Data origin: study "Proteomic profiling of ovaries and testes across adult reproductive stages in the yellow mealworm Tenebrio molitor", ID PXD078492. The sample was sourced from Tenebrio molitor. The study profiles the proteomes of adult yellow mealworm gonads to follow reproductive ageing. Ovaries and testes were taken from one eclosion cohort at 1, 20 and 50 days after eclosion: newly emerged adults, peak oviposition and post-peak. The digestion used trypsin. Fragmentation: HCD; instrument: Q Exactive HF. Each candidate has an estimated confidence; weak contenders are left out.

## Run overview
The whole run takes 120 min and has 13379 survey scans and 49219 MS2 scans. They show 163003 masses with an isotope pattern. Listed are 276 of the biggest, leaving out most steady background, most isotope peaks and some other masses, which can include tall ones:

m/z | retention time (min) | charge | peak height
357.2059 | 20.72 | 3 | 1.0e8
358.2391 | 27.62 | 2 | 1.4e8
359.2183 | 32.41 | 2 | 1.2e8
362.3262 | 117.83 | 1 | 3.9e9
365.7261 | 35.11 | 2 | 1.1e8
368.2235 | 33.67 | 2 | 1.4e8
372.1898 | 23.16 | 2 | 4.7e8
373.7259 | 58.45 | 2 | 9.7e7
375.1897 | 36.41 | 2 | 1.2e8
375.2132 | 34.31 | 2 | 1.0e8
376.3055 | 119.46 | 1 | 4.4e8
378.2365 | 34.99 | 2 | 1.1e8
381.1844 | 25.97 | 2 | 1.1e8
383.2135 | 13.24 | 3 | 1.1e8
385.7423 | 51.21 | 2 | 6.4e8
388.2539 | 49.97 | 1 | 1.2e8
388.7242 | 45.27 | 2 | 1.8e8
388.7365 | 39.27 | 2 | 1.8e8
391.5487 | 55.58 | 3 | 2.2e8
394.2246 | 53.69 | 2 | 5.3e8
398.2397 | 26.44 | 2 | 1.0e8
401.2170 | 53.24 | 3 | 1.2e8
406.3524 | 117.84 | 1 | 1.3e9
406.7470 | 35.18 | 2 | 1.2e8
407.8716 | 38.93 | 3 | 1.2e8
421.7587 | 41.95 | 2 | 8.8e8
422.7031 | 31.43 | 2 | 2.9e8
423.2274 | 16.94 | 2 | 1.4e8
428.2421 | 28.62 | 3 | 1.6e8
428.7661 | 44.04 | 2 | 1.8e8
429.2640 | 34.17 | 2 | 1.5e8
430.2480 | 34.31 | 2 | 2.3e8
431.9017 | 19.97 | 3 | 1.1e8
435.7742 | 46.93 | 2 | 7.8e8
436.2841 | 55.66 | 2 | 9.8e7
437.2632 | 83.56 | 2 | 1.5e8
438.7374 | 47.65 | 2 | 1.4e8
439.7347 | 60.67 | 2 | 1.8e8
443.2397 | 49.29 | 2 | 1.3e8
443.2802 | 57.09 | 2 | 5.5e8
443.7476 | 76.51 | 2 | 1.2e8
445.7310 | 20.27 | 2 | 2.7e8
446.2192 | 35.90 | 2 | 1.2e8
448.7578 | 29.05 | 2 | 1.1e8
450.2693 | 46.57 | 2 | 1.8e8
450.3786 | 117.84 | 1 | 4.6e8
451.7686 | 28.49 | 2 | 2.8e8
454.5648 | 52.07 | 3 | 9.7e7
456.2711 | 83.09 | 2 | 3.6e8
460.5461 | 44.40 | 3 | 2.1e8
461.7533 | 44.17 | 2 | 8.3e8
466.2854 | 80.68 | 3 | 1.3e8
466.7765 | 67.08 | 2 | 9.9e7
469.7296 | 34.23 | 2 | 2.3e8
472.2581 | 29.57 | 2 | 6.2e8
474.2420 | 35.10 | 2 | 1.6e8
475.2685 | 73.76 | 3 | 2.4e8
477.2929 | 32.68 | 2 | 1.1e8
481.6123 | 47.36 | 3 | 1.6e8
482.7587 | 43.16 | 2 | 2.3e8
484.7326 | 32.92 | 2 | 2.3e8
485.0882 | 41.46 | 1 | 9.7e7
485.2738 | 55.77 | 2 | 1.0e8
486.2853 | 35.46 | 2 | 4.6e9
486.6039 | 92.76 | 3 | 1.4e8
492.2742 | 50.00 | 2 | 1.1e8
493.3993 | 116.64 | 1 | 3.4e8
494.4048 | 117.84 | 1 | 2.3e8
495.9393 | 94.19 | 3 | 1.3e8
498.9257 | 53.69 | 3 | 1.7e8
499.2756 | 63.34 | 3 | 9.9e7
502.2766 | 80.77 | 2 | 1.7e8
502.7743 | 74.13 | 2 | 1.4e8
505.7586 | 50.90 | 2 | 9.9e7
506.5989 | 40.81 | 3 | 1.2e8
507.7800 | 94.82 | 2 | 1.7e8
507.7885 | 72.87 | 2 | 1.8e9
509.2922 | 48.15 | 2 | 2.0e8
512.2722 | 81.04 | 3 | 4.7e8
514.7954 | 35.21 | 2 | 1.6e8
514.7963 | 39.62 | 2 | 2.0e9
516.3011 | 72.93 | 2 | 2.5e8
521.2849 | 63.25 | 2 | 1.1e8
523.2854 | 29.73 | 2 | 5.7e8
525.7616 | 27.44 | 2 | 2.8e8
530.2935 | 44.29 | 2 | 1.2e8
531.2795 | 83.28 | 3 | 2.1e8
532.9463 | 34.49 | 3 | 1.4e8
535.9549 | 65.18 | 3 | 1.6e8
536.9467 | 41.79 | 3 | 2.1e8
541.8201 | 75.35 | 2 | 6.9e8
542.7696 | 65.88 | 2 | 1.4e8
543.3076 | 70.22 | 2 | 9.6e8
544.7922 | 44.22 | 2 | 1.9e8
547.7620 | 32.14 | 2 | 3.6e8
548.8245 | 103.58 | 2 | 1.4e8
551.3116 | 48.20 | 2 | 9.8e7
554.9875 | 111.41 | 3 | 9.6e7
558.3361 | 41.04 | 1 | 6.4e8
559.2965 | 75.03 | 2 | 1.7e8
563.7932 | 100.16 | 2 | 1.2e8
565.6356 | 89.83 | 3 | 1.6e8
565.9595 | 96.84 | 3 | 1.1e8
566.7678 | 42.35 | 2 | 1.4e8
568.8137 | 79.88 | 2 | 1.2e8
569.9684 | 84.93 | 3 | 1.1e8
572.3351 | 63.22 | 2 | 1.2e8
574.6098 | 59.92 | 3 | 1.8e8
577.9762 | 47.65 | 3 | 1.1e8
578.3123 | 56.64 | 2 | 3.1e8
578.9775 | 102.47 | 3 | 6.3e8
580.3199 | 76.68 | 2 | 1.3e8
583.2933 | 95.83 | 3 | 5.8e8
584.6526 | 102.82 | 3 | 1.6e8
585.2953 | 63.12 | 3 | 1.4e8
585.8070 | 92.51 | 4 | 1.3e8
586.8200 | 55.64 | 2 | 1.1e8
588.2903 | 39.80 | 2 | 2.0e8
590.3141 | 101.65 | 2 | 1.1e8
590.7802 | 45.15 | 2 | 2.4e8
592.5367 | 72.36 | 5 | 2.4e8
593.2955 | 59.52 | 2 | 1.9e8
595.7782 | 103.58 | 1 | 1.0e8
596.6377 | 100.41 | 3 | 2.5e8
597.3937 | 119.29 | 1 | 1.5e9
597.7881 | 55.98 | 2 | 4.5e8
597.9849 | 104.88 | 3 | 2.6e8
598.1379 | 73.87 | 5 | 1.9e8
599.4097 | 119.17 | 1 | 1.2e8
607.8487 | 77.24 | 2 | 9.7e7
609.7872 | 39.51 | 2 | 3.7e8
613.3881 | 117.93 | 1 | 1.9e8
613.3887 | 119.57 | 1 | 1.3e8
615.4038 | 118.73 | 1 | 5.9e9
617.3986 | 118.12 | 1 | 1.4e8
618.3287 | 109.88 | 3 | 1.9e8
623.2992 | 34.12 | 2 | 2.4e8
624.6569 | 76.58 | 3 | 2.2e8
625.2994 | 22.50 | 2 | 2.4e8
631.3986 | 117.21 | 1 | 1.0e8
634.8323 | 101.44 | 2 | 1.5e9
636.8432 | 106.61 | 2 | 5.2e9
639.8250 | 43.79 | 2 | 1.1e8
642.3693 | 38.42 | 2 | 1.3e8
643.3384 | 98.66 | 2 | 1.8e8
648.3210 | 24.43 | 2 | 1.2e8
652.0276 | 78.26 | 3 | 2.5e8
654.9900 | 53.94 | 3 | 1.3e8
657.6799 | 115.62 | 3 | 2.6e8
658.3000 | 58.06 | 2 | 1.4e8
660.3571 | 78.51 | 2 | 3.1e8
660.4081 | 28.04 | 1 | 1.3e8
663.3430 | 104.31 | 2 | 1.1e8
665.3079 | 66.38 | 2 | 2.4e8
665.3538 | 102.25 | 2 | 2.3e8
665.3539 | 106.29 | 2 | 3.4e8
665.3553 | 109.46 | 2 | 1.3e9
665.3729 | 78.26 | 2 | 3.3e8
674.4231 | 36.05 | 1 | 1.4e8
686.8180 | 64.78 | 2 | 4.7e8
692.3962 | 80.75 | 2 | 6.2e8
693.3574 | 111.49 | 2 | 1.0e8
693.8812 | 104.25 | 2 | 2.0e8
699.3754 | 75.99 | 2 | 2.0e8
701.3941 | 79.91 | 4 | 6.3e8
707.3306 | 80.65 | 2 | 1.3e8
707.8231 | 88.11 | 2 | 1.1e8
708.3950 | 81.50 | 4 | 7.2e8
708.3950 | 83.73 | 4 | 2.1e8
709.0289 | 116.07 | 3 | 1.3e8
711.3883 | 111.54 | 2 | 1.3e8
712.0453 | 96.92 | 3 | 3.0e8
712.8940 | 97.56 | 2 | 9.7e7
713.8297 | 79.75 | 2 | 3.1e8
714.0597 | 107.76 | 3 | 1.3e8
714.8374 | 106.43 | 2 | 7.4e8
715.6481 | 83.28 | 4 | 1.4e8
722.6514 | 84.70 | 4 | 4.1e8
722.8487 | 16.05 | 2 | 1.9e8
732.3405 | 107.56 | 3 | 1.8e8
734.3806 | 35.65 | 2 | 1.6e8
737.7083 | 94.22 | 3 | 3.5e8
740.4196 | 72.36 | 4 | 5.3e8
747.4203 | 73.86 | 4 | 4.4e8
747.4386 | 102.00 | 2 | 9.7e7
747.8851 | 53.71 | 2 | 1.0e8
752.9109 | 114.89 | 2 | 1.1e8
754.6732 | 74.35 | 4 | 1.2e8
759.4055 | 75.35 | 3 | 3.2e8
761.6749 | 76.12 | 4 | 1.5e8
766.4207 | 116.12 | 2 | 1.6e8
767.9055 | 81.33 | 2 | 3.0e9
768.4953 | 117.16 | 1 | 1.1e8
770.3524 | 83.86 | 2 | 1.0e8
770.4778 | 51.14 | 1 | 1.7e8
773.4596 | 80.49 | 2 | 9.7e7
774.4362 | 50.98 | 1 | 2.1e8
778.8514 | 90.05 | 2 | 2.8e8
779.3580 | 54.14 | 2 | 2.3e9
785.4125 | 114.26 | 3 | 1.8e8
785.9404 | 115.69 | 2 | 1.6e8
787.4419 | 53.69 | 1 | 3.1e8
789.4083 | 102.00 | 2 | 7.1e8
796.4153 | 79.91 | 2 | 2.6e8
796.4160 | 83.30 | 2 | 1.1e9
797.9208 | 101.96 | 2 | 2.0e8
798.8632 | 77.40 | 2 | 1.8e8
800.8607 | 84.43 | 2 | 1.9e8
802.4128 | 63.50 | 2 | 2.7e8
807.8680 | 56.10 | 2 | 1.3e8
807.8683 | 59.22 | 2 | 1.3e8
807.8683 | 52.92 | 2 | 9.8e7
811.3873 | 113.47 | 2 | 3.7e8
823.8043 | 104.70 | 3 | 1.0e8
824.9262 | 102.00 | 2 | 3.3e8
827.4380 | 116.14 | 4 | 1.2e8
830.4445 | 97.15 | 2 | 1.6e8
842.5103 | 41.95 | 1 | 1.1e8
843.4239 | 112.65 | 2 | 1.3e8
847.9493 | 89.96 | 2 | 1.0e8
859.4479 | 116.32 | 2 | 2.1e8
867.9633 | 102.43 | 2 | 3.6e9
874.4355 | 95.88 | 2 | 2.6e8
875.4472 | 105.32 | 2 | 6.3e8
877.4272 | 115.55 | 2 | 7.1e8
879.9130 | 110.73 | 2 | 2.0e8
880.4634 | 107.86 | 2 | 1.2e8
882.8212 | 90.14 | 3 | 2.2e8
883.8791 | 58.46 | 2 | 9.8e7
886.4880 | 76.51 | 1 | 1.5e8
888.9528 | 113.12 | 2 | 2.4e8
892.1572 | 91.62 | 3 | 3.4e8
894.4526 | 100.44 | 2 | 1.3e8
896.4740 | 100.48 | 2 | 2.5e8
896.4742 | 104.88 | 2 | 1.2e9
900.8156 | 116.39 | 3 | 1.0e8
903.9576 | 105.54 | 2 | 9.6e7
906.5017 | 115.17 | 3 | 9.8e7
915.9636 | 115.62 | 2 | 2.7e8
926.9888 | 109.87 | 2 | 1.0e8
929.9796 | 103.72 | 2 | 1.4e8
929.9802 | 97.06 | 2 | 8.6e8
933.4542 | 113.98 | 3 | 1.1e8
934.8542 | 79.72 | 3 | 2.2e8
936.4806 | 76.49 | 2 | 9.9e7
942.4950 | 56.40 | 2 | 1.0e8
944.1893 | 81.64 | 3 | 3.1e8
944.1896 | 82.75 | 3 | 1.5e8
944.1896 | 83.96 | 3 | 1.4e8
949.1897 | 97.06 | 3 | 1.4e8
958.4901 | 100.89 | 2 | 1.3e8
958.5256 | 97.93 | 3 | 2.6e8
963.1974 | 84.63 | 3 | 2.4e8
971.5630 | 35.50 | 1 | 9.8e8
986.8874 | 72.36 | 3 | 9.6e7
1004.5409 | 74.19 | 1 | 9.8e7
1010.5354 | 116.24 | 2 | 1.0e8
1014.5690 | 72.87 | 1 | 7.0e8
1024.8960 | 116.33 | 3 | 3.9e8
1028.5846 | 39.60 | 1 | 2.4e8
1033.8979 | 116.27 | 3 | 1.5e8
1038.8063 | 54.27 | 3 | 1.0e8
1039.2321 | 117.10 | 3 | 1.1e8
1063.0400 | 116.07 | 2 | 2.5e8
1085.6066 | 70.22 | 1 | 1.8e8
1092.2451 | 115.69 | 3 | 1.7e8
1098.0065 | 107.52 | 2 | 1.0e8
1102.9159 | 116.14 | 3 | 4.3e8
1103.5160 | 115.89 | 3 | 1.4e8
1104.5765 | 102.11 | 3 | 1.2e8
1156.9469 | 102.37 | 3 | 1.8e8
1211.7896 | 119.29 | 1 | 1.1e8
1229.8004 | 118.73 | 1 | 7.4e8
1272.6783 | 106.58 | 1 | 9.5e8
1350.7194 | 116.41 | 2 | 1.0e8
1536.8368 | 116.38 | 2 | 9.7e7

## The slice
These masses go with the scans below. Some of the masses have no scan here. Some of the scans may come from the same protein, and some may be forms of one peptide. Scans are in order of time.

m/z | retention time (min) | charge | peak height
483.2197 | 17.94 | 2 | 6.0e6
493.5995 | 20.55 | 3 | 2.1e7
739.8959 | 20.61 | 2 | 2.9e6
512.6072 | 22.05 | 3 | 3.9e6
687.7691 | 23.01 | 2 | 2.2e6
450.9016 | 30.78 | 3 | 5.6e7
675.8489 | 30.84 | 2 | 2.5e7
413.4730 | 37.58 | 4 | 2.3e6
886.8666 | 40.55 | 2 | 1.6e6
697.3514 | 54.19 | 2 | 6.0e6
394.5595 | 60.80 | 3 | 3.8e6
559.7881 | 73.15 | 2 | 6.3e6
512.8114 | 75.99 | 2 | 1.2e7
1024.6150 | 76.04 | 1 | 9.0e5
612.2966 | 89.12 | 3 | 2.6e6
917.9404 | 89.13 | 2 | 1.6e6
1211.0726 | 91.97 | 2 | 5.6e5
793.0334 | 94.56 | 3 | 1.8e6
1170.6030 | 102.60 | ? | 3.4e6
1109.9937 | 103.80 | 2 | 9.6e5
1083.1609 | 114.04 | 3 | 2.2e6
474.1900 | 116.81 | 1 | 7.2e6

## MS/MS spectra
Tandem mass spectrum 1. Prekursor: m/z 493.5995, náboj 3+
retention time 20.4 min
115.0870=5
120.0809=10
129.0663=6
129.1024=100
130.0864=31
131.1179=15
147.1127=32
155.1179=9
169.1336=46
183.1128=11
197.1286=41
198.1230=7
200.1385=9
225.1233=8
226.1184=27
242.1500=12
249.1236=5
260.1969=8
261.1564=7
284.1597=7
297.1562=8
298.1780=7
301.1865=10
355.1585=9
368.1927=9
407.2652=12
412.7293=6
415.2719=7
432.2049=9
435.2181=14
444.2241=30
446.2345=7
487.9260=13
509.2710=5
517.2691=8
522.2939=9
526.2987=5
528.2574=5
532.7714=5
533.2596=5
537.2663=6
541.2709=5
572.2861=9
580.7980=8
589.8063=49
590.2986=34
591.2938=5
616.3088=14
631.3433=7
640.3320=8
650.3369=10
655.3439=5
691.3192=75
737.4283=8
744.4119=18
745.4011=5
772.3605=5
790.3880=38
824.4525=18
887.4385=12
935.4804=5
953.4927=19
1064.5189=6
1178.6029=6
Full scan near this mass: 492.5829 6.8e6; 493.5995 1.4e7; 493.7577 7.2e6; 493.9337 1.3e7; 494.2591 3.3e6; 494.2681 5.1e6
What it could be:
  KATPQESSKDFLK - confident
Annotated peaks:
147.1127: y1 +K
260.1969: y2 +L
407.2652: y3 +F
522.2939: y4 +D
824.4525: y7 +SSK
412.7293: y7++
953.4927: y8 +E
1178.6029: y10 +PQ
589.8063: y10++
640.3320: y11++ +T
200.1385: b2 +KA
301.1865: b3 +T
526.2987: b5 +PQ
655.3439: b6 +E
129.1024: y1-H2O
130.0864: y1-NH3
935.4804: y8-H2O
1064.5189: y9-NH3
532.7714: y9-NH3++
580.7980: y10-H2O++
183.1128: b2-NH3
284.1597: b3-NH3
509.2710: b5-NH3
528.2574: b10-NH3++
487.9260: precursor-NH3+++
355.1585: int. PQE
120.0809: Imm-F
Likely co-fragmented peptide: VPVTGTPC(cam)R [z=2] - b2 197.1286, y3 432.2049, y6 691.3192, y7 790.3880, y8 887.4385

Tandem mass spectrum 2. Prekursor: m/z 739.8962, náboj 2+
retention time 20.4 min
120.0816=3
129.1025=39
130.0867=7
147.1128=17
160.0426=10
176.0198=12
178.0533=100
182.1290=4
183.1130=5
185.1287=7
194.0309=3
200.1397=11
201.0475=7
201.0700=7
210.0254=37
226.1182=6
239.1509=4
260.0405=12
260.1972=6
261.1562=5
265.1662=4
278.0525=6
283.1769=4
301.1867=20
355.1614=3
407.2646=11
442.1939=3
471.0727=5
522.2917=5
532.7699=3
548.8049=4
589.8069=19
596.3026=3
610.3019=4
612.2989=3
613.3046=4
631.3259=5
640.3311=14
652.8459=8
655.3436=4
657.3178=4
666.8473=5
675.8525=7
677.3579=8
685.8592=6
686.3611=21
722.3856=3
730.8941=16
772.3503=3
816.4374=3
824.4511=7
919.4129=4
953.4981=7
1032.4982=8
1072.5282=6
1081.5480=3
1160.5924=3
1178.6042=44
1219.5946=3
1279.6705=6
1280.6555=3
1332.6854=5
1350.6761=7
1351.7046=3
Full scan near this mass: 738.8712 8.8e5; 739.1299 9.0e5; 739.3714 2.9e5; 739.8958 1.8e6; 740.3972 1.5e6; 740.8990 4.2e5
The same neutral mass as scan 1, in a different charge state and at about the same time. Recurring here: that scan's y2, y3, y4, y7, y8, y10, y10++ and y11++.
What it could be:
  KATPQESSKDFLK - confident
Annotated peaks:
147.1128: y1 +K
260.1972: y2 +L
407.2646: y3 +F
522.2917: y4 +D
824.4511: y7 +SSK
953.4981: y8 +E
1081.5480: y9 +Q
1178.6042: y10 +P
589.8069: y10++
1279.6705: y11 +T
640.3311: y11++
1350.6761: y12 +A
675.8525: y12++
200.1397: b2 +KA
301.1867: b3 +T
655.3436: b6 +PQE
1072.5282: b10
1219.5946: b11 +F
610.3019: b11++
1332.6854: b12 +L
666.8473: b12++
129.1025: y1-H2O
130.0867: y1-NH3
532.7699: y9-NH3++
1160.5924: y10-H2O
631.3259: y11-H2O++
182.1290: b2-H2O
183.1130: b2-NH3
283.1769: b3-H2O
730.8941: precursor-H2O++
226.1182: int. PQ
355.1614: int. PQE
442.1939: int. PQES
657.3178: int. PQESSK
120.0816: Imm-F

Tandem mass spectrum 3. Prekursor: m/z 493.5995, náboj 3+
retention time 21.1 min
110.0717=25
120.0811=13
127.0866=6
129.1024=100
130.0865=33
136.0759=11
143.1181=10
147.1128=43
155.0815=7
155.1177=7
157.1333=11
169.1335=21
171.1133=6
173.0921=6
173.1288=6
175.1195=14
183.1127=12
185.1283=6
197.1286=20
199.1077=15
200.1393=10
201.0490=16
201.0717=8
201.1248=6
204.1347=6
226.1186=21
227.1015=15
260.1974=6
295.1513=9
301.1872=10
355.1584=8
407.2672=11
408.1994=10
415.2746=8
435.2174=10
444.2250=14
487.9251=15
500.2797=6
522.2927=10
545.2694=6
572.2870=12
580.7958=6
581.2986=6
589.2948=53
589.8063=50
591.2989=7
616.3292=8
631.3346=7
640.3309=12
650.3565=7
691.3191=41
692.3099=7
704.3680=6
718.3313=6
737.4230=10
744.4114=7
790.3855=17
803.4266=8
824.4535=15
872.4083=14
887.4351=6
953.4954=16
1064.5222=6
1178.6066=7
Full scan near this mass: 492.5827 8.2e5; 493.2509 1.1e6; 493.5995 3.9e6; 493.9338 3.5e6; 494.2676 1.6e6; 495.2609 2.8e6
The same precursor as scan 1. Recurring here: that scan's y2, y3, y4, y7, y8, y10, y10++ and y11++.
What it could be:
  KATPQESSKDFLK - confident
Annotated peaks:
147.1128: y1 +K
260.1974: y2 +L
407.2672: y3 +F
204.1347: y3++
522.2927: y4 +D
737.4230: y6 +SK
824.4535: y7 +S
953.4954: y8 +E
1178.6066: y10 +PQ
589.8063: y10++
640.3309: y11++ +T
200.1393: b2 +KA
301.1872: b3 +T
129.1024: y1-H2O
130.0865: y1-NH3
1064.5222: y9-NH3
580.7958: y10-H2O++
581.2986: y10-NH3++
183.1127: b2-NH3
487.9251: precursor-NH3+++
120.0811: Imm-F

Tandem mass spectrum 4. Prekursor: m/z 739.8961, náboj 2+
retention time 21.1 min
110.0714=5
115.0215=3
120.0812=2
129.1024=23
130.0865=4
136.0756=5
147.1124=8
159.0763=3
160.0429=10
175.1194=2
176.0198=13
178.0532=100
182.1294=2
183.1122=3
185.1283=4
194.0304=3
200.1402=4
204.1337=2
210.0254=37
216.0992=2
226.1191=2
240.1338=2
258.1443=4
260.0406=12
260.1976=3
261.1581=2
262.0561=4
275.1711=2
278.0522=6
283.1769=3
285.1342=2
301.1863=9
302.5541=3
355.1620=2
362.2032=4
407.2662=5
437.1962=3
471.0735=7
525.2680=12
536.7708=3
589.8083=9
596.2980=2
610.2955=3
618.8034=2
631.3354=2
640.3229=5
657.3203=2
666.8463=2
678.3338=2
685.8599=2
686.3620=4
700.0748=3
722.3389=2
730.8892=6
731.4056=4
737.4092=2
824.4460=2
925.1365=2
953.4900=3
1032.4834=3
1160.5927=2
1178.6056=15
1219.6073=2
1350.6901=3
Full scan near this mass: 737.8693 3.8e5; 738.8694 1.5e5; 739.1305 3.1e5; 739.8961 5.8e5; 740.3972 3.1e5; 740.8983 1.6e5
The same precursor as scan 2. Recurring here: that scan's y2, y3, y7, y8, y10, y10++, y11++ and y12.
What it could be:
  KATPQESSKDFLK - confident
Annotated peaks:
147.1124: y1 +K
260.1976: y2 +L
407.2662: y3 +F
737.4092: y6 +SKD
824.4460: y7 +S
953.4900: y8 +E
1178.6056: y10 +PQ
589.8083: y10++
640.3229: y11++ +T
1350.6901: y12 +A
200.1402: b2 +KA
301.1863: b3 +T
536.7708: b10++
1219.6073: b11 +F
610.2955: b11++
666.8463: b12++ +L
129.1024: y1-H2O
130.0865: y1-NH3
1160.5927: y10-H2O
631.3354: y11-H2O++
182.1294: b2-H2O
183.1122: b2-NH3
283.1769: b3-H2O
730.8892: precursor-H2O++
355.1620: int. PQE
657.3203: int. PQESSK
120.0812: Imm-F

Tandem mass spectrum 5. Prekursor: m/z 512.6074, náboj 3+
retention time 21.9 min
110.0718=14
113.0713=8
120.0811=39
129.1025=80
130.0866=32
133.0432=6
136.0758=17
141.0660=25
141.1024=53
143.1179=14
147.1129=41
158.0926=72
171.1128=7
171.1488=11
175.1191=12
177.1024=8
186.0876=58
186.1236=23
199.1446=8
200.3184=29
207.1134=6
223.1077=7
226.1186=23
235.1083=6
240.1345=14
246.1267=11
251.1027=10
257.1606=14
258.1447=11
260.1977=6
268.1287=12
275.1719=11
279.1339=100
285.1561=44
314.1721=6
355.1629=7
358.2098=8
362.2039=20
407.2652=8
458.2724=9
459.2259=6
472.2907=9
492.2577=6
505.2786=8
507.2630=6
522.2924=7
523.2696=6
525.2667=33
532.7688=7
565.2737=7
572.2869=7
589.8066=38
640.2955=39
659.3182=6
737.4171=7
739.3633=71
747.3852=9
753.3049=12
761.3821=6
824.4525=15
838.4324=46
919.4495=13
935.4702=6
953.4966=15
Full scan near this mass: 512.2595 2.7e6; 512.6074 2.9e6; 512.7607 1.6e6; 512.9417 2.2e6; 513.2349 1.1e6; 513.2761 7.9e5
Relative to scan 2, this peptide measures about 57.02 Da heavier. Shared peaks include that scan's y1, y2, y3, y4, y7, y8 and y10++. Moved by the same mass: that scan's b2 to 257.1606, b3 to 358.2098.
What it could be:
  (cam)-KATPQESSKDFLK - likely
  K(cam)ATPQESSKDFLK - unlikely
The peaks do not settle the modification site.
Annotated peaks, taking the likeliest candidate:
147.1129: y1 +K
260.1977: y2 +L
407.2652: y3 +F
522.2924: y4 +D
737.4171: y6 +SK
824.4525: y7 +S
953.4966: y8 +E
589.8066: y10++ +PQ
186.1236: b1 +(cam)-K
257.1606: b2 +A
358.2098: b3 +T
565.2737: b10++
129.1025: y1-H2O
130.0866: y1-NH3
532.7688: y9-NH3++
240.1345: b2-NH3
120.0811: b2-H2O++
355.1629: int. PQE

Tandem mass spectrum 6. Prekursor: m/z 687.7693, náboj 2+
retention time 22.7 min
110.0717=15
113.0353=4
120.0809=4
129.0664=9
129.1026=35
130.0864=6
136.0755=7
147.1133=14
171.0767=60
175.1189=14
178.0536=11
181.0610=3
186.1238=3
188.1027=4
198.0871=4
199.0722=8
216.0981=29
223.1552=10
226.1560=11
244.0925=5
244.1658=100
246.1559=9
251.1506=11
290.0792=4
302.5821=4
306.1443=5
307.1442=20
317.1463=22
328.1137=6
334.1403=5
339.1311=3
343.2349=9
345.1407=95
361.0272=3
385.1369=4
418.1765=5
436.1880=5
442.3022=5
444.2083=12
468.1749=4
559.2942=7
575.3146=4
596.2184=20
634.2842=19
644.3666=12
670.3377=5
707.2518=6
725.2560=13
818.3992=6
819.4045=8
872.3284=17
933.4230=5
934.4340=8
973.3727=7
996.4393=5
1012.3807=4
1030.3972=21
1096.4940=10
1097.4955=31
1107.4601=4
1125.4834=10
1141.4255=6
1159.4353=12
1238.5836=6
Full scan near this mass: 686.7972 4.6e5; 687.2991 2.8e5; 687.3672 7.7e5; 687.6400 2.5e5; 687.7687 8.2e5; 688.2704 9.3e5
What it could be:
  TNEGTFEC(cam)EC(cam)K - confident
Annotated peaks:
147.1133: y1 +K
307.1442: y2 +C(cam)
436.1880: y3 +E
596.2184: y4 +C(cam)
725.2560: y5 +E
872.3284: y6 +F
973.3727: y7 +T
1030.3972: y8 +G
1159.4353: y9 +E
216.0981: b2 +TN
345.1407: b3 +E
129.1026: y1-H2O
130.0864: y1-NH3
418.1765: y3-H2O
707.2518: y5-H2O
1012.3807: y8-H2O
1141.4255: y9-H2O
198.0871: b2-H2O
199.0722: b2-NH3
328.1137: b3-NH3
385.1369: b4-NH3
188.1027: a2
317.1463: a3
306.1443: int. GTF
120.0809: Imm-F

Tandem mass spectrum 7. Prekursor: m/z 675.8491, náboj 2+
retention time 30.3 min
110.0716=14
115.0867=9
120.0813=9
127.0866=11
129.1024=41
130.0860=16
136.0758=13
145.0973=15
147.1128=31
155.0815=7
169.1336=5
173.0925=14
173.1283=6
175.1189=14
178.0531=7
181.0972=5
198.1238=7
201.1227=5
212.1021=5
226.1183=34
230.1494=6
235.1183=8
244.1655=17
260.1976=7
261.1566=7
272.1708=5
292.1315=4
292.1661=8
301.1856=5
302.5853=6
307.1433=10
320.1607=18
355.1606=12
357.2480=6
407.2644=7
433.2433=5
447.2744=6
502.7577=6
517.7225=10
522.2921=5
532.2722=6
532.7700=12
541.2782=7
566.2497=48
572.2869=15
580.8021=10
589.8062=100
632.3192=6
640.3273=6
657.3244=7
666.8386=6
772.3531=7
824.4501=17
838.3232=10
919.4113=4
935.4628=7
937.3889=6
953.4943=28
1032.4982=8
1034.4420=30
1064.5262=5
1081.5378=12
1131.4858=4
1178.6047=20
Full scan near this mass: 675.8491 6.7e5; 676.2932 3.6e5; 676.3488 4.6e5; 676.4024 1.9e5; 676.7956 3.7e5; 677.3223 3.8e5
Compared with scan 1, this peptide measures about 128.09 Da lighter. Recurring here: that scan's y2, y3, y4, y7, y8, y10, y10++ and y11++. Moved by the same mass: scan 1's b3 to 173.0925 (b2 here).
What it could be:
  ATPQESSKDFLK - confident
Annotated peaks:
147.1128: y1 +K
260.1976: y2 +L
407.2644: y3 +F
522.2921: y4 +D
824.4501: y7 +SSK
953.4943: y8 +E
541.2782: y9++ +Q
1178.6047: y10 +P
589.8062: y10++
640.3273: y11++ +T
173.0925: b2 +AT
129.1024: y1-H2O
130.0860: y1-NH3
1064.5262: y9-NH3
532.2722: y9-H2O++
532.7700: y9-NH3++
580.8021: y10-H2O++
155.0815: b2-H2O
145.0973: a2
666.8386: precursor-H2O++
198.1238: int. PQ-CO
226.1183: int. PQ
355.1606: int. PQE
657.3244: int. PQESSK
120.0813: Imm-F

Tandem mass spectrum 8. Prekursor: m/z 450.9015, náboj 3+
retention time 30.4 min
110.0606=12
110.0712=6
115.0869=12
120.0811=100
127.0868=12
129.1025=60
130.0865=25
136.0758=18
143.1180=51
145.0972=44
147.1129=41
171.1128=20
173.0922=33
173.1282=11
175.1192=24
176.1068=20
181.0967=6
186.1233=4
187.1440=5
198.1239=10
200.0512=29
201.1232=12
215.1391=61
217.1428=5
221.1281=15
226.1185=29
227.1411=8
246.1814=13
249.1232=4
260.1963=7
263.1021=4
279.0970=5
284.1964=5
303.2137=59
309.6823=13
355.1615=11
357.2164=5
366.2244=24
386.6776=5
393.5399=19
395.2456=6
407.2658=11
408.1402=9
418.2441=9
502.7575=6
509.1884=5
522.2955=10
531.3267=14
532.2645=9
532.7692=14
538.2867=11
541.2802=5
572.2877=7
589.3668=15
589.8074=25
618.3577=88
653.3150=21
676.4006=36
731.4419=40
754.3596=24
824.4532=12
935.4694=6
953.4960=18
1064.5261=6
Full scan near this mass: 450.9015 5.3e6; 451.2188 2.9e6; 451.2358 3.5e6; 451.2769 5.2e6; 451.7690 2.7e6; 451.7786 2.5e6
The same neutral mass as scan 7, in a different charge state and at about the same time. Recurring here: that scan's y1, y2, y3, y4, y7, y8, y9++ and y10++.
What it could be:
  ATPQESSKDFLK - confident
Annotated peaks:
147.1129: y1 +K
260.1963: y2 +L
407.2658: y3 +F
522.2955: y4 +D
824.4532: y7 +SSK
953.4960: y8 +E
541.2802: y9++ +Q
589.8074: y10++ +P
393.5399: y10+++
173.0922: b2 +AT
129.1025: y1-H2O
130.0865: y1-NH3
1064.5261: y9-NH3
532.7692: y9-NH3++
145.0972: a2
355.1615: int. PQE
120.0811: Imm-F
Likely co-fragmented peptide: GLISIDKR [z=2] - b2 171.1128, y1 175.1192, b3 284.1964, y2 303.2137, y3 418.2441, y4 531.3267, y5 618.3577, y6 731.4419

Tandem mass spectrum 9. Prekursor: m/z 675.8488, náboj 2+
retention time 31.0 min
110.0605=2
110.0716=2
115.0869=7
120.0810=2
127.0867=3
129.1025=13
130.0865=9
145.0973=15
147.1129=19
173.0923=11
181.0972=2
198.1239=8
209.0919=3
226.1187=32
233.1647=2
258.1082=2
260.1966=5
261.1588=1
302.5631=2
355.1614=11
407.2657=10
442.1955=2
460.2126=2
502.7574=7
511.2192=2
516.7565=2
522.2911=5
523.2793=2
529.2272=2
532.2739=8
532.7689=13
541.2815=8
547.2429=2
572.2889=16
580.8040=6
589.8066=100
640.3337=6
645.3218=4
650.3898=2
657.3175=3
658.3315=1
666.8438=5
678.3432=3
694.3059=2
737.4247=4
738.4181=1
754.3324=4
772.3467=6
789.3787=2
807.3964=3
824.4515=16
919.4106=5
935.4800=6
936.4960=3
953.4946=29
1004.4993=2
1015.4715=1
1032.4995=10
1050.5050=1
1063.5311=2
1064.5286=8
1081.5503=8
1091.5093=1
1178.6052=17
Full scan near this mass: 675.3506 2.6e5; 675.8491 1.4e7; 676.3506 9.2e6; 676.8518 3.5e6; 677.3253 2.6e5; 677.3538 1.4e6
The same neutral mass as scan 8, at another charge. The peaks in common include scan 8's y1, y2, y3, y4, y7, y8, y9++ and y10++.
What it could be:
  ATPQESSKDFLK - confident
Annotated peaks:
147.1129: y1 +K
260.1966: y2 +L
407.2657: y3 +F
522.2911: y4 +D
650.3898: y5 +K
737.4247: y6 +S
824.4515: y7 +S
953.4946: y8 +E
1081.5503: y9 +Q
541.2815: y9++
1178.6052: y10 +P
589.8066: y10++
640.3337: y11++ +T
173.0923: b2 +AT
1091.5093: b10
129.1025: y1-H2O
130.0865: y1-NH3
935.4800: y8-H2O
1063.5311: y9-H2O
1064.5286: y9-NH3
532.2739: y9-H2O++
532.7689: y9-NH3++
580.8040: y10-H2O++
145.0973: a2
666.8438: precursor-H2O++
198.1239: int. PQ-CO
226.1187: int. PQ
233.1647: int. FL-CO
258.1082: int. QE
261.1588: int. FL
355.1614: int. PQE
442.1955: int. PQES
529.2272: int. PQESS
657.3175: int. PQESSK
120.0810: Imm-F

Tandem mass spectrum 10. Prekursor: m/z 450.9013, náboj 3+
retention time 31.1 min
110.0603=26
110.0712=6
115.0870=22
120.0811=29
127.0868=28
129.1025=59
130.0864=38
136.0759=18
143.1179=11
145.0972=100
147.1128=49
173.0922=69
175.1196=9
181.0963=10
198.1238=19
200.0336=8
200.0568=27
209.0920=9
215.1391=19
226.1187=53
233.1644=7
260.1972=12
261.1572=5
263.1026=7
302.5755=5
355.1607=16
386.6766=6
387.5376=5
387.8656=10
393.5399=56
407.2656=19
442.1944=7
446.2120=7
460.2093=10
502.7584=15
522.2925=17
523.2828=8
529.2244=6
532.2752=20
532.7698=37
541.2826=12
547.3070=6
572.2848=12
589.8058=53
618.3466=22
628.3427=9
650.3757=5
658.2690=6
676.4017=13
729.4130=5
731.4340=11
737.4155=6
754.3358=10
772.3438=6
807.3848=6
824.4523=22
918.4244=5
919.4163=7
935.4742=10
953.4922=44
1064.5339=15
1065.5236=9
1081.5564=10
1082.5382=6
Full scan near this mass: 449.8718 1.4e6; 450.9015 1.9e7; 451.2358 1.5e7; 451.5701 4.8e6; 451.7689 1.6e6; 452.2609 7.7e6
Same precursor as scan 8. Shared peaks include scan 8's y2, y3, y4, y7, y8, y9++, y10++ and y10+++.
What it could be:
  ATPQESSKDFLK - confident
Annotated peaks:
147.1128: y1 +K
260.1972: y2 +L
407.2656: y3 +F
522.2925: y4 +D
737.4155: y6 +SK
824.4523: y7 +S
953.4922: y8 +E
1081.5564: y9 +Q
541.2826: y9++
589.8058: y10++ +P
393.5399: y10+++
173.0922: b2 +AT
129.1025: y1-H2O
130.0864: y1-NH3
1064.5339: y9-NH3
532.2752: y9-H2O++
532.7698: y9-NH3++
145.0972: a2
198.1238: int. PQ-CO
226.1187: int. PQ
263.1026: int. DF
355.1607: int. PQE
442.1944: int. PQES
529.2244: int. PQESS
120.0811: Imm-F

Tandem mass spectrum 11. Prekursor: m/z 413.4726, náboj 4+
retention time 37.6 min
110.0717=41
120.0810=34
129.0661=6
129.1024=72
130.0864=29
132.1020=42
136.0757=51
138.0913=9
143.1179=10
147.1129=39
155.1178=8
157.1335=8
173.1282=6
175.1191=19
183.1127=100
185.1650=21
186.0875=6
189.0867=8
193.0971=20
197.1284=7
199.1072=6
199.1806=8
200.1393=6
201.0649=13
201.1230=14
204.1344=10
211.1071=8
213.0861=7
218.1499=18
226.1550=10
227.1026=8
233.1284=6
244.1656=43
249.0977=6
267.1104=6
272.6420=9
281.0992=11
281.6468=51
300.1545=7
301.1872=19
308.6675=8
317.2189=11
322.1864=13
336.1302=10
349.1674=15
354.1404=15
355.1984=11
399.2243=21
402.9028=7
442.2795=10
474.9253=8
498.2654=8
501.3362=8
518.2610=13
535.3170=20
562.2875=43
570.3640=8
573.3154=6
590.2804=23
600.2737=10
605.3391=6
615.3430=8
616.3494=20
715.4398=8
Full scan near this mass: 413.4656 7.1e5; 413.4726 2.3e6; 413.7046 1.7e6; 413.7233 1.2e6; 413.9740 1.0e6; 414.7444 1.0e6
What it could be:
  EVSEHPEKVDALVAK - confident
Annotated peaks:
147.1129: y1 +K
218.1499: y2 +A
317.2189: y3 +V
501.3362: y5 +AL
715.4398: y7 +VD
535.3170: y10++ +PEK
402.9028: y11+++ +H
474.9253: y13+++ +SE
518.2610: b9++
129.1024: y1-H2O
130.0864: y1-NH3
200.1393: y2-H2O
211.1071: b2-H2O
201.1230: a2
300.1545: int. DAL
336.1302: int. SEH-H2O
354.1404: int. SEH
355.1984: int. PEK
399.2243: int. VDAL
110.0717: Imm-H

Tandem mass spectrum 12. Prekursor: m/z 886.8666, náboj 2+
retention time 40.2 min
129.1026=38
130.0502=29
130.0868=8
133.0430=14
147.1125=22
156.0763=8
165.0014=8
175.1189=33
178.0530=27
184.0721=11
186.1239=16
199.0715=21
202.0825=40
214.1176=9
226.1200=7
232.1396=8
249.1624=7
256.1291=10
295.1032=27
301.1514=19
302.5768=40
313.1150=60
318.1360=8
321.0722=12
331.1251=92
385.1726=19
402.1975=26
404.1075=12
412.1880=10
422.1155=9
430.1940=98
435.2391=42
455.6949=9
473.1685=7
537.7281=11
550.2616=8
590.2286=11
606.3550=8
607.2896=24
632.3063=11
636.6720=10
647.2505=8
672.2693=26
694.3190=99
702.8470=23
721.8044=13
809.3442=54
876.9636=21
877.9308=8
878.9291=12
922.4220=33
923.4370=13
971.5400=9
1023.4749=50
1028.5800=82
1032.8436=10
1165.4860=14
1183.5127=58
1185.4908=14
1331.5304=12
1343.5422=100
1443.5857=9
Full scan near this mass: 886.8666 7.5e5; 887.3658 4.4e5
What it could be:
  (ac)-SSNVC(cam)C(cam)TIDSGDC(cam)KK - confident
Annotated peaks:
147.1125: y1 +K
435.2391: y3 +C(cam)K
550.2616: y4 +D
607.2896: y5 +G
694.3190: y6 +S
809.3442: y7 +D
922.4220: y8 +I
1023.4749: y9 +T
1183.5127: y10 +C(cam)
1343.5422: y11 +C(cam)
672.2693: y11++
721.8044: y12++ +V
130.0502: b1 +(ac)-S
331.1251: b3 +SN
430.1940: b4 +V
590.2286: b5 +C(cam)
129.1026: y1-H2O
130.0868: y1-NH3
1165.4860: y10-H2O
199.0715: b2-H2O
313.1150: b3-H2O
412.1880: b4-H2O
402.1975: a4
184.0721: int. SN-H2O
186.1239: int. NV-CO
202.0825: int. SN
214.1176: int. NV
301.1514: int. SNV
404.1075: int. C(cam)C(cam)T-H2O
422.1155: int. C(cam)C(cam)T
133.0430: Imm-C(cam)

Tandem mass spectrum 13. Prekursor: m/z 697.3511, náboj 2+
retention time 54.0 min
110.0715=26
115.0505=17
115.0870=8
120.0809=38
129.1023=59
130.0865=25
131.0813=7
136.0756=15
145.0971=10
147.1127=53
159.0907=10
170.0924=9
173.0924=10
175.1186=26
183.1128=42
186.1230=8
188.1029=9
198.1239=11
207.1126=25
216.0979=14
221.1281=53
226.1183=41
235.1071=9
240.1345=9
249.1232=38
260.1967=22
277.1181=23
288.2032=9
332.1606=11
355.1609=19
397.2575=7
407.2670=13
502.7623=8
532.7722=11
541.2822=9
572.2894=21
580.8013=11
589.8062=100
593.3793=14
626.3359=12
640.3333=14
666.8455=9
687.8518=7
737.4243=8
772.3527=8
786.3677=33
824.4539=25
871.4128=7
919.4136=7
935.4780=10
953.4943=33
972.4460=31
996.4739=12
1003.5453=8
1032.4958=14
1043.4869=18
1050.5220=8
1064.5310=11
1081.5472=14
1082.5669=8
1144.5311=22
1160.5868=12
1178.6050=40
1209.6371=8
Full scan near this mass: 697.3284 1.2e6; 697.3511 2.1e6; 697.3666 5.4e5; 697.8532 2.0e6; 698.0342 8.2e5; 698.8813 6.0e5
Against scan 7, this peptide measures about 43.00 Da heavier. The peaks in common include scan 7's y2, y3, y7, y8, y9++, y10, y10++ and y11++. Shifted by that mass: that scan's b2 to 216.0979.
What it could be:
  (carb)-ATPQESSKDFLK - probable
Annotated peaks:
147.1127: y1 +K
260.1967: y2 +L
407.2670: y3 +F
737.4243: y6 +SKD
824.4539: y7 +S
953.4943: y8 +E
1081.5472: y9 +Q
541.2822: y9++
1178.6050: y10 +P
589.8062: y10++
640.3333: y11++ +T
115.0505: b1 +(carb)-A
216.0979: b2 +T
129.1023: y1-H2O
130.0865: y1-NH3
935.4780: y8-H2O
1064.5310: y9-NH3
532.7722: y9-NH3++
1160.5868: y10-H2O
580.8013: y10-H2O++
188.1029: a2
355.1609: int. PQE
120.0809: Imm-F

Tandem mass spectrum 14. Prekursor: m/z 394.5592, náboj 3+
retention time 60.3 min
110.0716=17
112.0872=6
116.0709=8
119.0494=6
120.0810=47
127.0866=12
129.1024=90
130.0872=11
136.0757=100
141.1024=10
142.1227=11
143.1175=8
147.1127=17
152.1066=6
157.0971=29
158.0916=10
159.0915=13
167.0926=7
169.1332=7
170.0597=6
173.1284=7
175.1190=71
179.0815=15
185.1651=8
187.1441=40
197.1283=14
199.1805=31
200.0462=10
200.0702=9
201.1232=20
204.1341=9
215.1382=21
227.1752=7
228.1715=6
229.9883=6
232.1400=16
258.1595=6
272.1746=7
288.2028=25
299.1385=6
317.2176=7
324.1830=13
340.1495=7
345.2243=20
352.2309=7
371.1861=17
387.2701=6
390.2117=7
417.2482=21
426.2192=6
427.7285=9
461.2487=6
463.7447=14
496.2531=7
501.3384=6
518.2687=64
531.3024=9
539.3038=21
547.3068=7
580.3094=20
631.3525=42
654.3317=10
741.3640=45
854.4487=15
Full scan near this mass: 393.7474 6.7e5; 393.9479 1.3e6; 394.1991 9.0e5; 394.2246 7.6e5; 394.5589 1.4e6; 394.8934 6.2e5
What it could be:
  LTLLSDGHLGR - confident
Annotated peaks:
175.1190: y1 +R
232.1400: y2 +G
345.2243: y3 +L
539.3038: y5 +GH
654.3317: y6 +D
741.3640: y7 +S
371.1861: y7++
854.4487: y8 +L
427.7285: y8++
215.1382: b2 +LT
158.0916: y1-NH3
197.1283: b2-H2O
187.1441: a2
110.0716: Imm-H
112.0872: Imm-R-NH3

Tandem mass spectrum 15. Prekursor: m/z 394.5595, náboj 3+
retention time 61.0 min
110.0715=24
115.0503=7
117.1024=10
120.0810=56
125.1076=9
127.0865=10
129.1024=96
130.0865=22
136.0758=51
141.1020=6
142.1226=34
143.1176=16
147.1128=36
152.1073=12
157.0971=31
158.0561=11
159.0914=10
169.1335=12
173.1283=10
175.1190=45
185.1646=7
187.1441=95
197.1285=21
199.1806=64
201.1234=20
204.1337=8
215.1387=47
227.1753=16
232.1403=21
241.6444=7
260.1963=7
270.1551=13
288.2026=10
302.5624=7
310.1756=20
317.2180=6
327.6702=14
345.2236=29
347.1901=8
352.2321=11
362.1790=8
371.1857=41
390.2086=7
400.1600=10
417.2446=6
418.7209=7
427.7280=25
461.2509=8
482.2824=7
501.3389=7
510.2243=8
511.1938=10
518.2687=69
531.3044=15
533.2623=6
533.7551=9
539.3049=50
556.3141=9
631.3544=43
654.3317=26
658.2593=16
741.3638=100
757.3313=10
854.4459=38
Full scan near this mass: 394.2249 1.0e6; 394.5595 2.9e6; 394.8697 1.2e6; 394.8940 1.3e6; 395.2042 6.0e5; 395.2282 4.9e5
The same precursor as scan 14. Shared peaks include that scan's y2, y3, y5, y6, y7, y7++, y8 and y8++.
What it could be:
  LTLLSDGHLGR - confident
Annotated peaks:
175.1190: y1 +R
232.1403: y2 +G
345.2236: y3 +L
482.2824: y4 +H
241.6444: y4++
539.3049: y5 +G
270.1551: y5++
654.3317: y6 +D
327.6702: y6++
741.3638: y7 +S
371.1857: y7++
854.4459: y8 +L
427.7280: y8++
215.1387: b2 +LT
362.1790: y7-H2O++
418.7209: y8-H2O++
197.1285: b2-H2O
187.1441: a2
173.1283: int. LS-CO
199.1806: int. LL-CO
201.1234: int. LS
227.1753: int. LL
110.0715: Imm-H

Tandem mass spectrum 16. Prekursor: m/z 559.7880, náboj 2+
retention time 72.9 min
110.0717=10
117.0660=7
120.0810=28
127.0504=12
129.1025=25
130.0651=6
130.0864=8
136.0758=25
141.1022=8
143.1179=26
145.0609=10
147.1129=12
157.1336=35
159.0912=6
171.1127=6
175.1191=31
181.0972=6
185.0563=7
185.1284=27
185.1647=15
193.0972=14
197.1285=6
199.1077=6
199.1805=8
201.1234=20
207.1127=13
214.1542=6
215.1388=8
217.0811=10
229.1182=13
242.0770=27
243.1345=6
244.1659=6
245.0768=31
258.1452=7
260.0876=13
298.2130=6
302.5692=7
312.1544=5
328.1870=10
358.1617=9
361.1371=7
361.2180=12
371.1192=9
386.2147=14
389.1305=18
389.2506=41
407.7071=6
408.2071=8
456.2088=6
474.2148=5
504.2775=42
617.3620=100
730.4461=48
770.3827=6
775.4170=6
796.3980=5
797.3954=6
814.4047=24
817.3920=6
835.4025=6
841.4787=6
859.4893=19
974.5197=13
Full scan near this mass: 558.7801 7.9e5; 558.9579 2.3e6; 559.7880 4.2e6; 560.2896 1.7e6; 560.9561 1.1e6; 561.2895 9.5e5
What it could be:
  GSDEILDTLR - confident
Annotated peaks:
175.1191: y1 +R
389.2506: y3 +TL
504.2775: y4 +D
617.3620: y5 +L
730.4461: y6 +I
859.4893: y7 +E
974.5197: y8 +D
145.0609: b2 +GS
260.0876: b3 +D
389.1305: b4 +E
841.4787: y7-H2O
127.0504: b2-H2O
242.0770: b3-H2O
371.1192: b4-H2O
117.0660: a2
361.1371: a4
197.1285: int. TL-H2O
201.1234: int. LD-CO
215.1388: int. TL
217.0811: int. DT
229.1182: int. LD
243.1345: int. EI
245.0768: int. DE
358.1617: int. DEI

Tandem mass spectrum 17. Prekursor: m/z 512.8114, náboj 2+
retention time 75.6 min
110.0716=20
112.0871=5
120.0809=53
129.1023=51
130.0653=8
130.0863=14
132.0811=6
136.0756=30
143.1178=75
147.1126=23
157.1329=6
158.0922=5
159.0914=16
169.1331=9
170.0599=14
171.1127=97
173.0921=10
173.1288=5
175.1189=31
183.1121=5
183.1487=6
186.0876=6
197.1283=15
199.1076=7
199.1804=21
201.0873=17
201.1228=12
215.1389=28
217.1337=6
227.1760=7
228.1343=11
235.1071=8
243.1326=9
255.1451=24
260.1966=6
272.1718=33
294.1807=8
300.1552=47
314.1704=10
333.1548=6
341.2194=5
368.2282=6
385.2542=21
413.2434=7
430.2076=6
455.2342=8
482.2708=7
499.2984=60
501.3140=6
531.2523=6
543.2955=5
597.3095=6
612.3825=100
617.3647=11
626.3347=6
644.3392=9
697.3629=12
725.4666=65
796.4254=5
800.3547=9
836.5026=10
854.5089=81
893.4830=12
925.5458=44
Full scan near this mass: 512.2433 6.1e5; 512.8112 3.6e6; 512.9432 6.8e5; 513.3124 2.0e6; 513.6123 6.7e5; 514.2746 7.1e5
What it could be:
  VAEILNLPR - confident
Annotated peaks:
175.1189: y1 +R
272.1718: y2 +P
385.2542: y3 +L
499.2984: y4 +N
612.3825: y5 +L
725.4666: y6 +I
854.5089: y7 +E
925.5458: y8 +A
171.1127: b2 +VA
300.1552: b3 +E
413.2434: b4 +I
158.0922: y1-NH3
255.1451: y2-NH3
368.2282: y3-NH3
482.2708: y4-NH3
836.5026: y7-H2O
143.1178: a2
173.0921: int. AE-CO
199.1804: int. IL-CO
201.0873: int. AE
215.1389: int. EI-CO
227.1760: int. IL
228.1343: int. LN
243.1326: int. EI
314.1704: int. AEI
341.2194: int. ILN
112.0871: Imm-R-NH3

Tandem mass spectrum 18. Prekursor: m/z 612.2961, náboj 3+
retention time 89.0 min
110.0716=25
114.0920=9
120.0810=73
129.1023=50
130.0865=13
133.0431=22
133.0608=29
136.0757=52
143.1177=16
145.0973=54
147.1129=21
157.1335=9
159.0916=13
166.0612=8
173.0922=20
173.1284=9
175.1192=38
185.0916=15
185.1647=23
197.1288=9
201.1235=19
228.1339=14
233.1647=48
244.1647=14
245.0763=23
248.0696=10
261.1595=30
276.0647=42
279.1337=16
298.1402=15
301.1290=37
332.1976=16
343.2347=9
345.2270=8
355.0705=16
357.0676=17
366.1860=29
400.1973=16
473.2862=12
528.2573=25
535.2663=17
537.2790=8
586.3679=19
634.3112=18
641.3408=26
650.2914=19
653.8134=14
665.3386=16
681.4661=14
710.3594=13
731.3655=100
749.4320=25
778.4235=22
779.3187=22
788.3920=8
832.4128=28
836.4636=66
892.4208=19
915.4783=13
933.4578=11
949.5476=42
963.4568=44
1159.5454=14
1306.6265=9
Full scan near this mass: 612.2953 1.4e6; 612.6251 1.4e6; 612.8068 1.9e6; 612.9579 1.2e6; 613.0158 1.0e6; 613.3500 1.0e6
What it could be:
  YHVQIC(cam)TTTPC(cam)WLR - confident
Annotated peaks:
175.1192: y1 +R
634.3112: y4 +C(cam)WL
731.3655: y5 +P
366.1860: y5++
832.4128: y6 +T
933.4578: y7 +T
301.1290: b2 +YH
400.1973: b3 +V
528.2573: b4 +Q
641.3408: b5 +I
110.0716: Imm-H
133.0431: Imm-C(cam)
136.0757: Imm-Y
159.0916: Imm-W

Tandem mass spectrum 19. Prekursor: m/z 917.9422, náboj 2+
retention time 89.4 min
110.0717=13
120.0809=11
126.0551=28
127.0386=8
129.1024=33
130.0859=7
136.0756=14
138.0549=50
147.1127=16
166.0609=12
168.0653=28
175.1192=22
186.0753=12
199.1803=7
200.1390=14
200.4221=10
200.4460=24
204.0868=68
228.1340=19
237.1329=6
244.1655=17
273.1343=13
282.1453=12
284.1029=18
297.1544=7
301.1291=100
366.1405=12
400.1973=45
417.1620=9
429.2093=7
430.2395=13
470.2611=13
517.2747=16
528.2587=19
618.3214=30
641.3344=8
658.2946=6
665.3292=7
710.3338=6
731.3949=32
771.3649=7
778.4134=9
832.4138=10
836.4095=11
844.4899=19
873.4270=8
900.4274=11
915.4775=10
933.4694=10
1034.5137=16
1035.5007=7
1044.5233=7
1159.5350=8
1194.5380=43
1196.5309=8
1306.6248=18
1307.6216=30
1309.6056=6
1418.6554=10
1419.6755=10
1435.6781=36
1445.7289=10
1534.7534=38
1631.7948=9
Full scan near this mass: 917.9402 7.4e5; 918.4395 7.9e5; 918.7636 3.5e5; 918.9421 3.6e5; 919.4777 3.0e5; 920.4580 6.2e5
Same neutral mass as scan 18, in a different charge state and at about the same time. Recurring here: that scan's b2, b3, b4, b5, y1, y6 and y7.
What it could be:
  YHVQIC(cam)TTTPC(cam)WLR - confident
Annotated peaks:
175.1192: y1 +R
832.4138: y6
933.4694: y7 +T
1034.5137: y8 +T
1194.5380: y9 +C(cam)
1307.6216: y10 +I
1435.6781: y11 +Q
1534.7534: y12 +V
836.4095: y13++ +H
301.1291: b2 +YH
400.1973: b3 +V
528.2587: b4 +Q
641.3344: b5 +I
1418.6554: y11-NH3
273.1343: a2
110.0717: Imm-H
136.0756: Imm-Y

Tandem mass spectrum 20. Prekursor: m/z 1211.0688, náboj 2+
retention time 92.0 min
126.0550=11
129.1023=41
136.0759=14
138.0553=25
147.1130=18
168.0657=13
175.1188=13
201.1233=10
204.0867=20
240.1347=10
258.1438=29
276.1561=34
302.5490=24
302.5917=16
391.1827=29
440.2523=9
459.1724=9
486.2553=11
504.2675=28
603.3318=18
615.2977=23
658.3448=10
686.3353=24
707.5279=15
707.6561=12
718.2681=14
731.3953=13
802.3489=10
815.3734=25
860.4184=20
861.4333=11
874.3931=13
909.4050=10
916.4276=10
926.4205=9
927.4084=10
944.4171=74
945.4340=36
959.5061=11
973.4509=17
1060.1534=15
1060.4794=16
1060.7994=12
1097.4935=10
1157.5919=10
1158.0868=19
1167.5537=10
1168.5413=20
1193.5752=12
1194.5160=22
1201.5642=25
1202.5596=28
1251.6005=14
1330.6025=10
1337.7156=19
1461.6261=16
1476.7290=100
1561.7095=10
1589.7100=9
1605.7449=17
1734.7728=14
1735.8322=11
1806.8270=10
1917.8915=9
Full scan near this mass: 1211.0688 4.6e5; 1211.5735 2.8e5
What it could be:
  KVEEEAEEPQYEVEQVLDEK at M+1 - confident
Annotated peaks:
147.1130: y1 +K
276.1561: y2 +E
391.1827: y3 +D
504.2675: y4 +L
603.3318: y5 +V
731.3953: y6 +Q
959.5061: y8 +VE
1251.6005: y10 +YE
1476.7290: y12 +PQ
1605.7449: y13 +E
1734.7728: y14 +E
486.2553: b4
615.2977: b5 +E
686.3353: b6 +A
815.3734: b7 +E
944.4171: b8 +E
1461.6261: b12
909.4050: b15++ +VEQ
129.1023: y1-H2O
258.1438: y2-H2O
1917.8915: y16-NH3
926.4205: b8-H2O
927.4084: b8-NH3
658.3448: a6
916.4276: a8
1201.5642: precursor-H2O++
459.1724: int. EEEA
136.0759: Imm-Y

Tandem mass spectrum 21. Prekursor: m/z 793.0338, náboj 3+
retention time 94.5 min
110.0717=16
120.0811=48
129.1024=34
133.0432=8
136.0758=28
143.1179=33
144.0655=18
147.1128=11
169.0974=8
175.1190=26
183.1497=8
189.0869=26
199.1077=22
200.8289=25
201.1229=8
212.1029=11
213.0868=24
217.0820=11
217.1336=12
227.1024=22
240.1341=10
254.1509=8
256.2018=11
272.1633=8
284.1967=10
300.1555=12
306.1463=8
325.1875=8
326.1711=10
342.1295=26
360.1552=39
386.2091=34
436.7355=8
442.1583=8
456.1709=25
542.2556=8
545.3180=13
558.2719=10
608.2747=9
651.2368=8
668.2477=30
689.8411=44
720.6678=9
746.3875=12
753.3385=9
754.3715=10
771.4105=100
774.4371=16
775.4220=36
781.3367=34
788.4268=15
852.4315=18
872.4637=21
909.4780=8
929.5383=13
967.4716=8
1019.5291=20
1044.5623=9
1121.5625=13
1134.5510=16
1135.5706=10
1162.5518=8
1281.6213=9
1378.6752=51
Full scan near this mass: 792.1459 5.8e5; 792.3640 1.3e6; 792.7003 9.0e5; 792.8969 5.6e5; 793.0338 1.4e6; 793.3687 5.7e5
What it could be:
  DTPEDNPDIPFDFTPENQKR at M+2 - confident
Annotated peaks:
175.1190: y1 +R
545.3180: y4 +NQK
771.4105: y6 +PE
386.2091: y6++
872.4637: y7 +T
436.7355: y7++
1019.5291: y8 +F
1134.5510: y9 +D
1281.6213: y10 +F
1378.6752: y11 +P
689.8411: y11++
746.3875: y12++ +I
852.4315: y14++ +PD
217.0820: b2 +DT
189.0869: a2
326.1711: int. PDI
342.1295: int. PED
360.1552: int. PFD
442.1583: int. DNPD
456.1709: int. PEDN
608.2747: int. PFDFT
668.2477: int. PEDNPD
120.0811: Imm-F

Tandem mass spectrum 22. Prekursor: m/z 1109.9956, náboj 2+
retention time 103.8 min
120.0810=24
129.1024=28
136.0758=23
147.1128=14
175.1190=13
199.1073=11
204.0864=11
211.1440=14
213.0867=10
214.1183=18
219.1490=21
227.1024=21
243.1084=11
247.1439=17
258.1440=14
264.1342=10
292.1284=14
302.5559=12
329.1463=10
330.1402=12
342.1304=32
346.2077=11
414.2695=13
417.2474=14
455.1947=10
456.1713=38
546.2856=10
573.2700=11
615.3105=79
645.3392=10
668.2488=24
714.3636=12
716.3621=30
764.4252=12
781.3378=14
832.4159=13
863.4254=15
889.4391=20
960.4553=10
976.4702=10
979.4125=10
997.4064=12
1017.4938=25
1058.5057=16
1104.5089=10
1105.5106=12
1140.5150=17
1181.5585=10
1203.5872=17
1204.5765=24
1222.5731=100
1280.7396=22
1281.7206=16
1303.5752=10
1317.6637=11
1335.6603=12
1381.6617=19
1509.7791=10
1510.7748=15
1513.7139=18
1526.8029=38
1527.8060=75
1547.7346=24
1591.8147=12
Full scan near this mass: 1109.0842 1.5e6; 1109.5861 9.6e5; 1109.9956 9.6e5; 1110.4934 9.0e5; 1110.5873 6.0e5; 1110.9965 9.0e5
What it could be:
  DTPEDNPDIPFDFTPENQK - probable
Annotated peaks:
147.1128: y1 +K
615.3105: y5
716.3621: y6 +T
863.4254: y7 +F
1222.5731: y10 +PFD
1335.6603: y11 +I
1547.7346: y13 +PD
997.4064: b9
129.1024: y1-H2O
258.1440: y2-NH3
342.1304: int. PED
456.1713: int. PEDN
668.2488: int. PEDNPD
120.0810: Imm-F

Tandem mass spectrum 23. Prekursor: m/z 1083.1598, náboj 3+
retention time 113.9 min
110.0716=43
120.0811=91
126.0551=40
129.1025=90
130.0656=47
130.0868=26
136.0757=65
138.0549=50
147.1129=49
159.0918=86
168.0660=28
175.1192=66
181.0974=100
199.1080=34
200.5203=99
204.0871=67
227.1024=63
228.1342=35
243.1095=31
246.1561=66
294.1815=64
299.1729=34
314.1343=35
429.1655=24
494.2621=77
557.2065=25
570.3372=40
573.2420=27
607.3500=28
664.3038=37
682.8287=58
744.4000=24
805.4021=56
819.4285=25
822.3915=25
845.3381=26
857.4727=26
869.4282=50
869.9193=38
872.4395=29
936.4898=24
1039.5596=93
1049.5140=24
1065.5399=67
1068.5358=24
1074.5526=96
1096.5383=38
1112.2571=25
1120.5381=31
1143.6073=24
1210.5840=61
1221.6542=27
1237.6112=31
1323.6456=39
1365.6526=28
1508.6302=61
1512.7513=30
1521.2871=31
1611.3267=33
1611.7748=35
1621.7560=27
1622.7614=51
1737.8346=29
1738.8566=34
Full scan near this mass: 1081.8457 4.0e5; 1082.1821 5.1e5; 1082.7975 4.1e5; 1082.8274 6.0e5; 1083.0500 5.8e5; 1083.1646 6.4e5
What it could be:
  WKGYEPESDTWEPESTLNC(cam)SELIAEFK at M+2 - probable
Annotated peaks:
147.1129: y1 +K
294.1815: y2 +F
494.2621: y4 +AE
607.3500: y5 +I
936.4898: y8 +SEL
1096.5383: y9 +C(cam)
1210.5840: y10 +N
1323.6456: y11 +L
1737.8346: y15
869.4282: y15++
664.3038: b5
1508.6302: b12
129.1025: y1-H2O
130.0868: y1-NH3
1622.7614: y14-H2O
314.1343: int. PES
429.1655: int. PESD
120.0811: Imm-F
136.0757: Imm-Y
159.0918: Imm-W

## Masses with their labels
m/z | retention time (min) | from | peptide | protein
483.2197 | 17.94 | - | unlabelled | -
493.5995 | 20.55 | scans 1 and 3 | KATPQESSKDFLK | 12 kDa hemolymph protein c (Q7YWD6)
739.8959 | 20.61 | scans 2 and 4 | KATPQESSKDFLK | 12 kDa hemolymph protein c (Q7YWD6)
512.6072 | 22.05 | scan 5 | (cam)-KATPQESSKDFLK (site uncertain) | 12 kDa hemolymph protein c (Q7YWD6)
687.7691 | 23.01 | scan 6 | TNEGTFEC(cam)EC(cam)K | Uncharacterized protein (A0A8J6HN81)
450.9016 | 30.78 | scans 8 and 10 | ATPQESSKDFLK | 12 kDa hemolymph protein c (Q7YWD6)
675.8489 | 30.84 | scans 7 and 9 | ATPQESSKDFLK | 12 kDa hemolymph protein c (Q7YWD6)
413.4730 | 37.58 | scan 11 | EVSEHPEKVDALVAK | 12 kDa hemolymph protein c (Q7YWD6)
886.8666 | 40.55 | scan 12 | (ac)-SSNVC(cam)C(cam)TIDSGDC(cam)KK | Uncharacterized protein (A0A8J6HN81)
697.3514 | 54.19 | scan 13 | (carb)-ATPQESSKDFLK | 12 kDa hemolymph protein c (Q7YWD6)
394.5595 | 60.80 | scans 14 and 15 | LTLLSDGHLGR | Chromo domain-containing protein (A0A8J6HQ97)
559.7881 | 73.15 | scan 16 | GSDEILDTLR | Chromo domain-containing protein (A0A8J6HQ97)
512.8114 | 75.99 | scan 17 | VAEILNLPR | Chromo domain-containing protein (A0A8J6HQ97)
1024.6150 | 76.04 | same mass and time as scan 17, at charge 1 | VAEILNLPR | Chromo domain-containing protein (A0A8J6HQ97)
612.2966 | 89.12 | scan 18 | YHVQIC(cam)TTTPC(cam)WLR | Chromo domain-containing protein (A0A8J6HQ97)
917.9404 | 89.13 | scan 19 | YHVQIC(cam)TTTPC(cam)WLR | Chromo domain-containing protein (A0A8J6HQ97)
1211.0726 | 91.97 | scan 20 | KVEEEAEEPQYEVEQVLDEK at M+1 | Chromo domain-containing protein (A0A8J6HQ97)
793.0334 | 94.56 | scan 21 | DTPEDNPDIPFDFTPENQKR at M+2 | Chromo domain-containing protein (A0A8J6HQ97)
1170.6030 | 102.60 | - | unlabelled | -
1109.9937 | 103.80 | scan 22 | DTPEDNPDIPFDFTPENQK | Chromo domain-containing protein (A0A8J6HQ97)
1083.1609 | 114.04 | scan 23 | WKGYEPESDTWEPESTLNC(cam)SELIAEFK at M+2 | Chromo domain-containing protein (A0A8J6HQ97)
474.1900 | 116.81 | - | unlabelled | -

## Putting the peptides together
- Scans 1, 2, 3, 4, 5, 7, 8, 9, 10, 11 and 13: 3 peptides of 12 kDa hemolymph protein c (Q7YWD6). These scans cover residues 88-102 and 107-119 of its 126 residues.
- Scans 6 and 12: 2 peptides of Uncharacterized protein (GEV33_000961, A0A8J6HN81). These scans cover residues 2-16 and 32-42 of its 138 residues.
- Scans 14, 15, 16, 17, 18, 19, 20, 21, 22 and 23: 8 peptides of Chromo domain-containing protein (GEV33_003159, A0A8J6HQ97). These scans cover residues 37-56, 95-103, 124-147, 280-299, 311-337 and 442-452 of its 463 residues.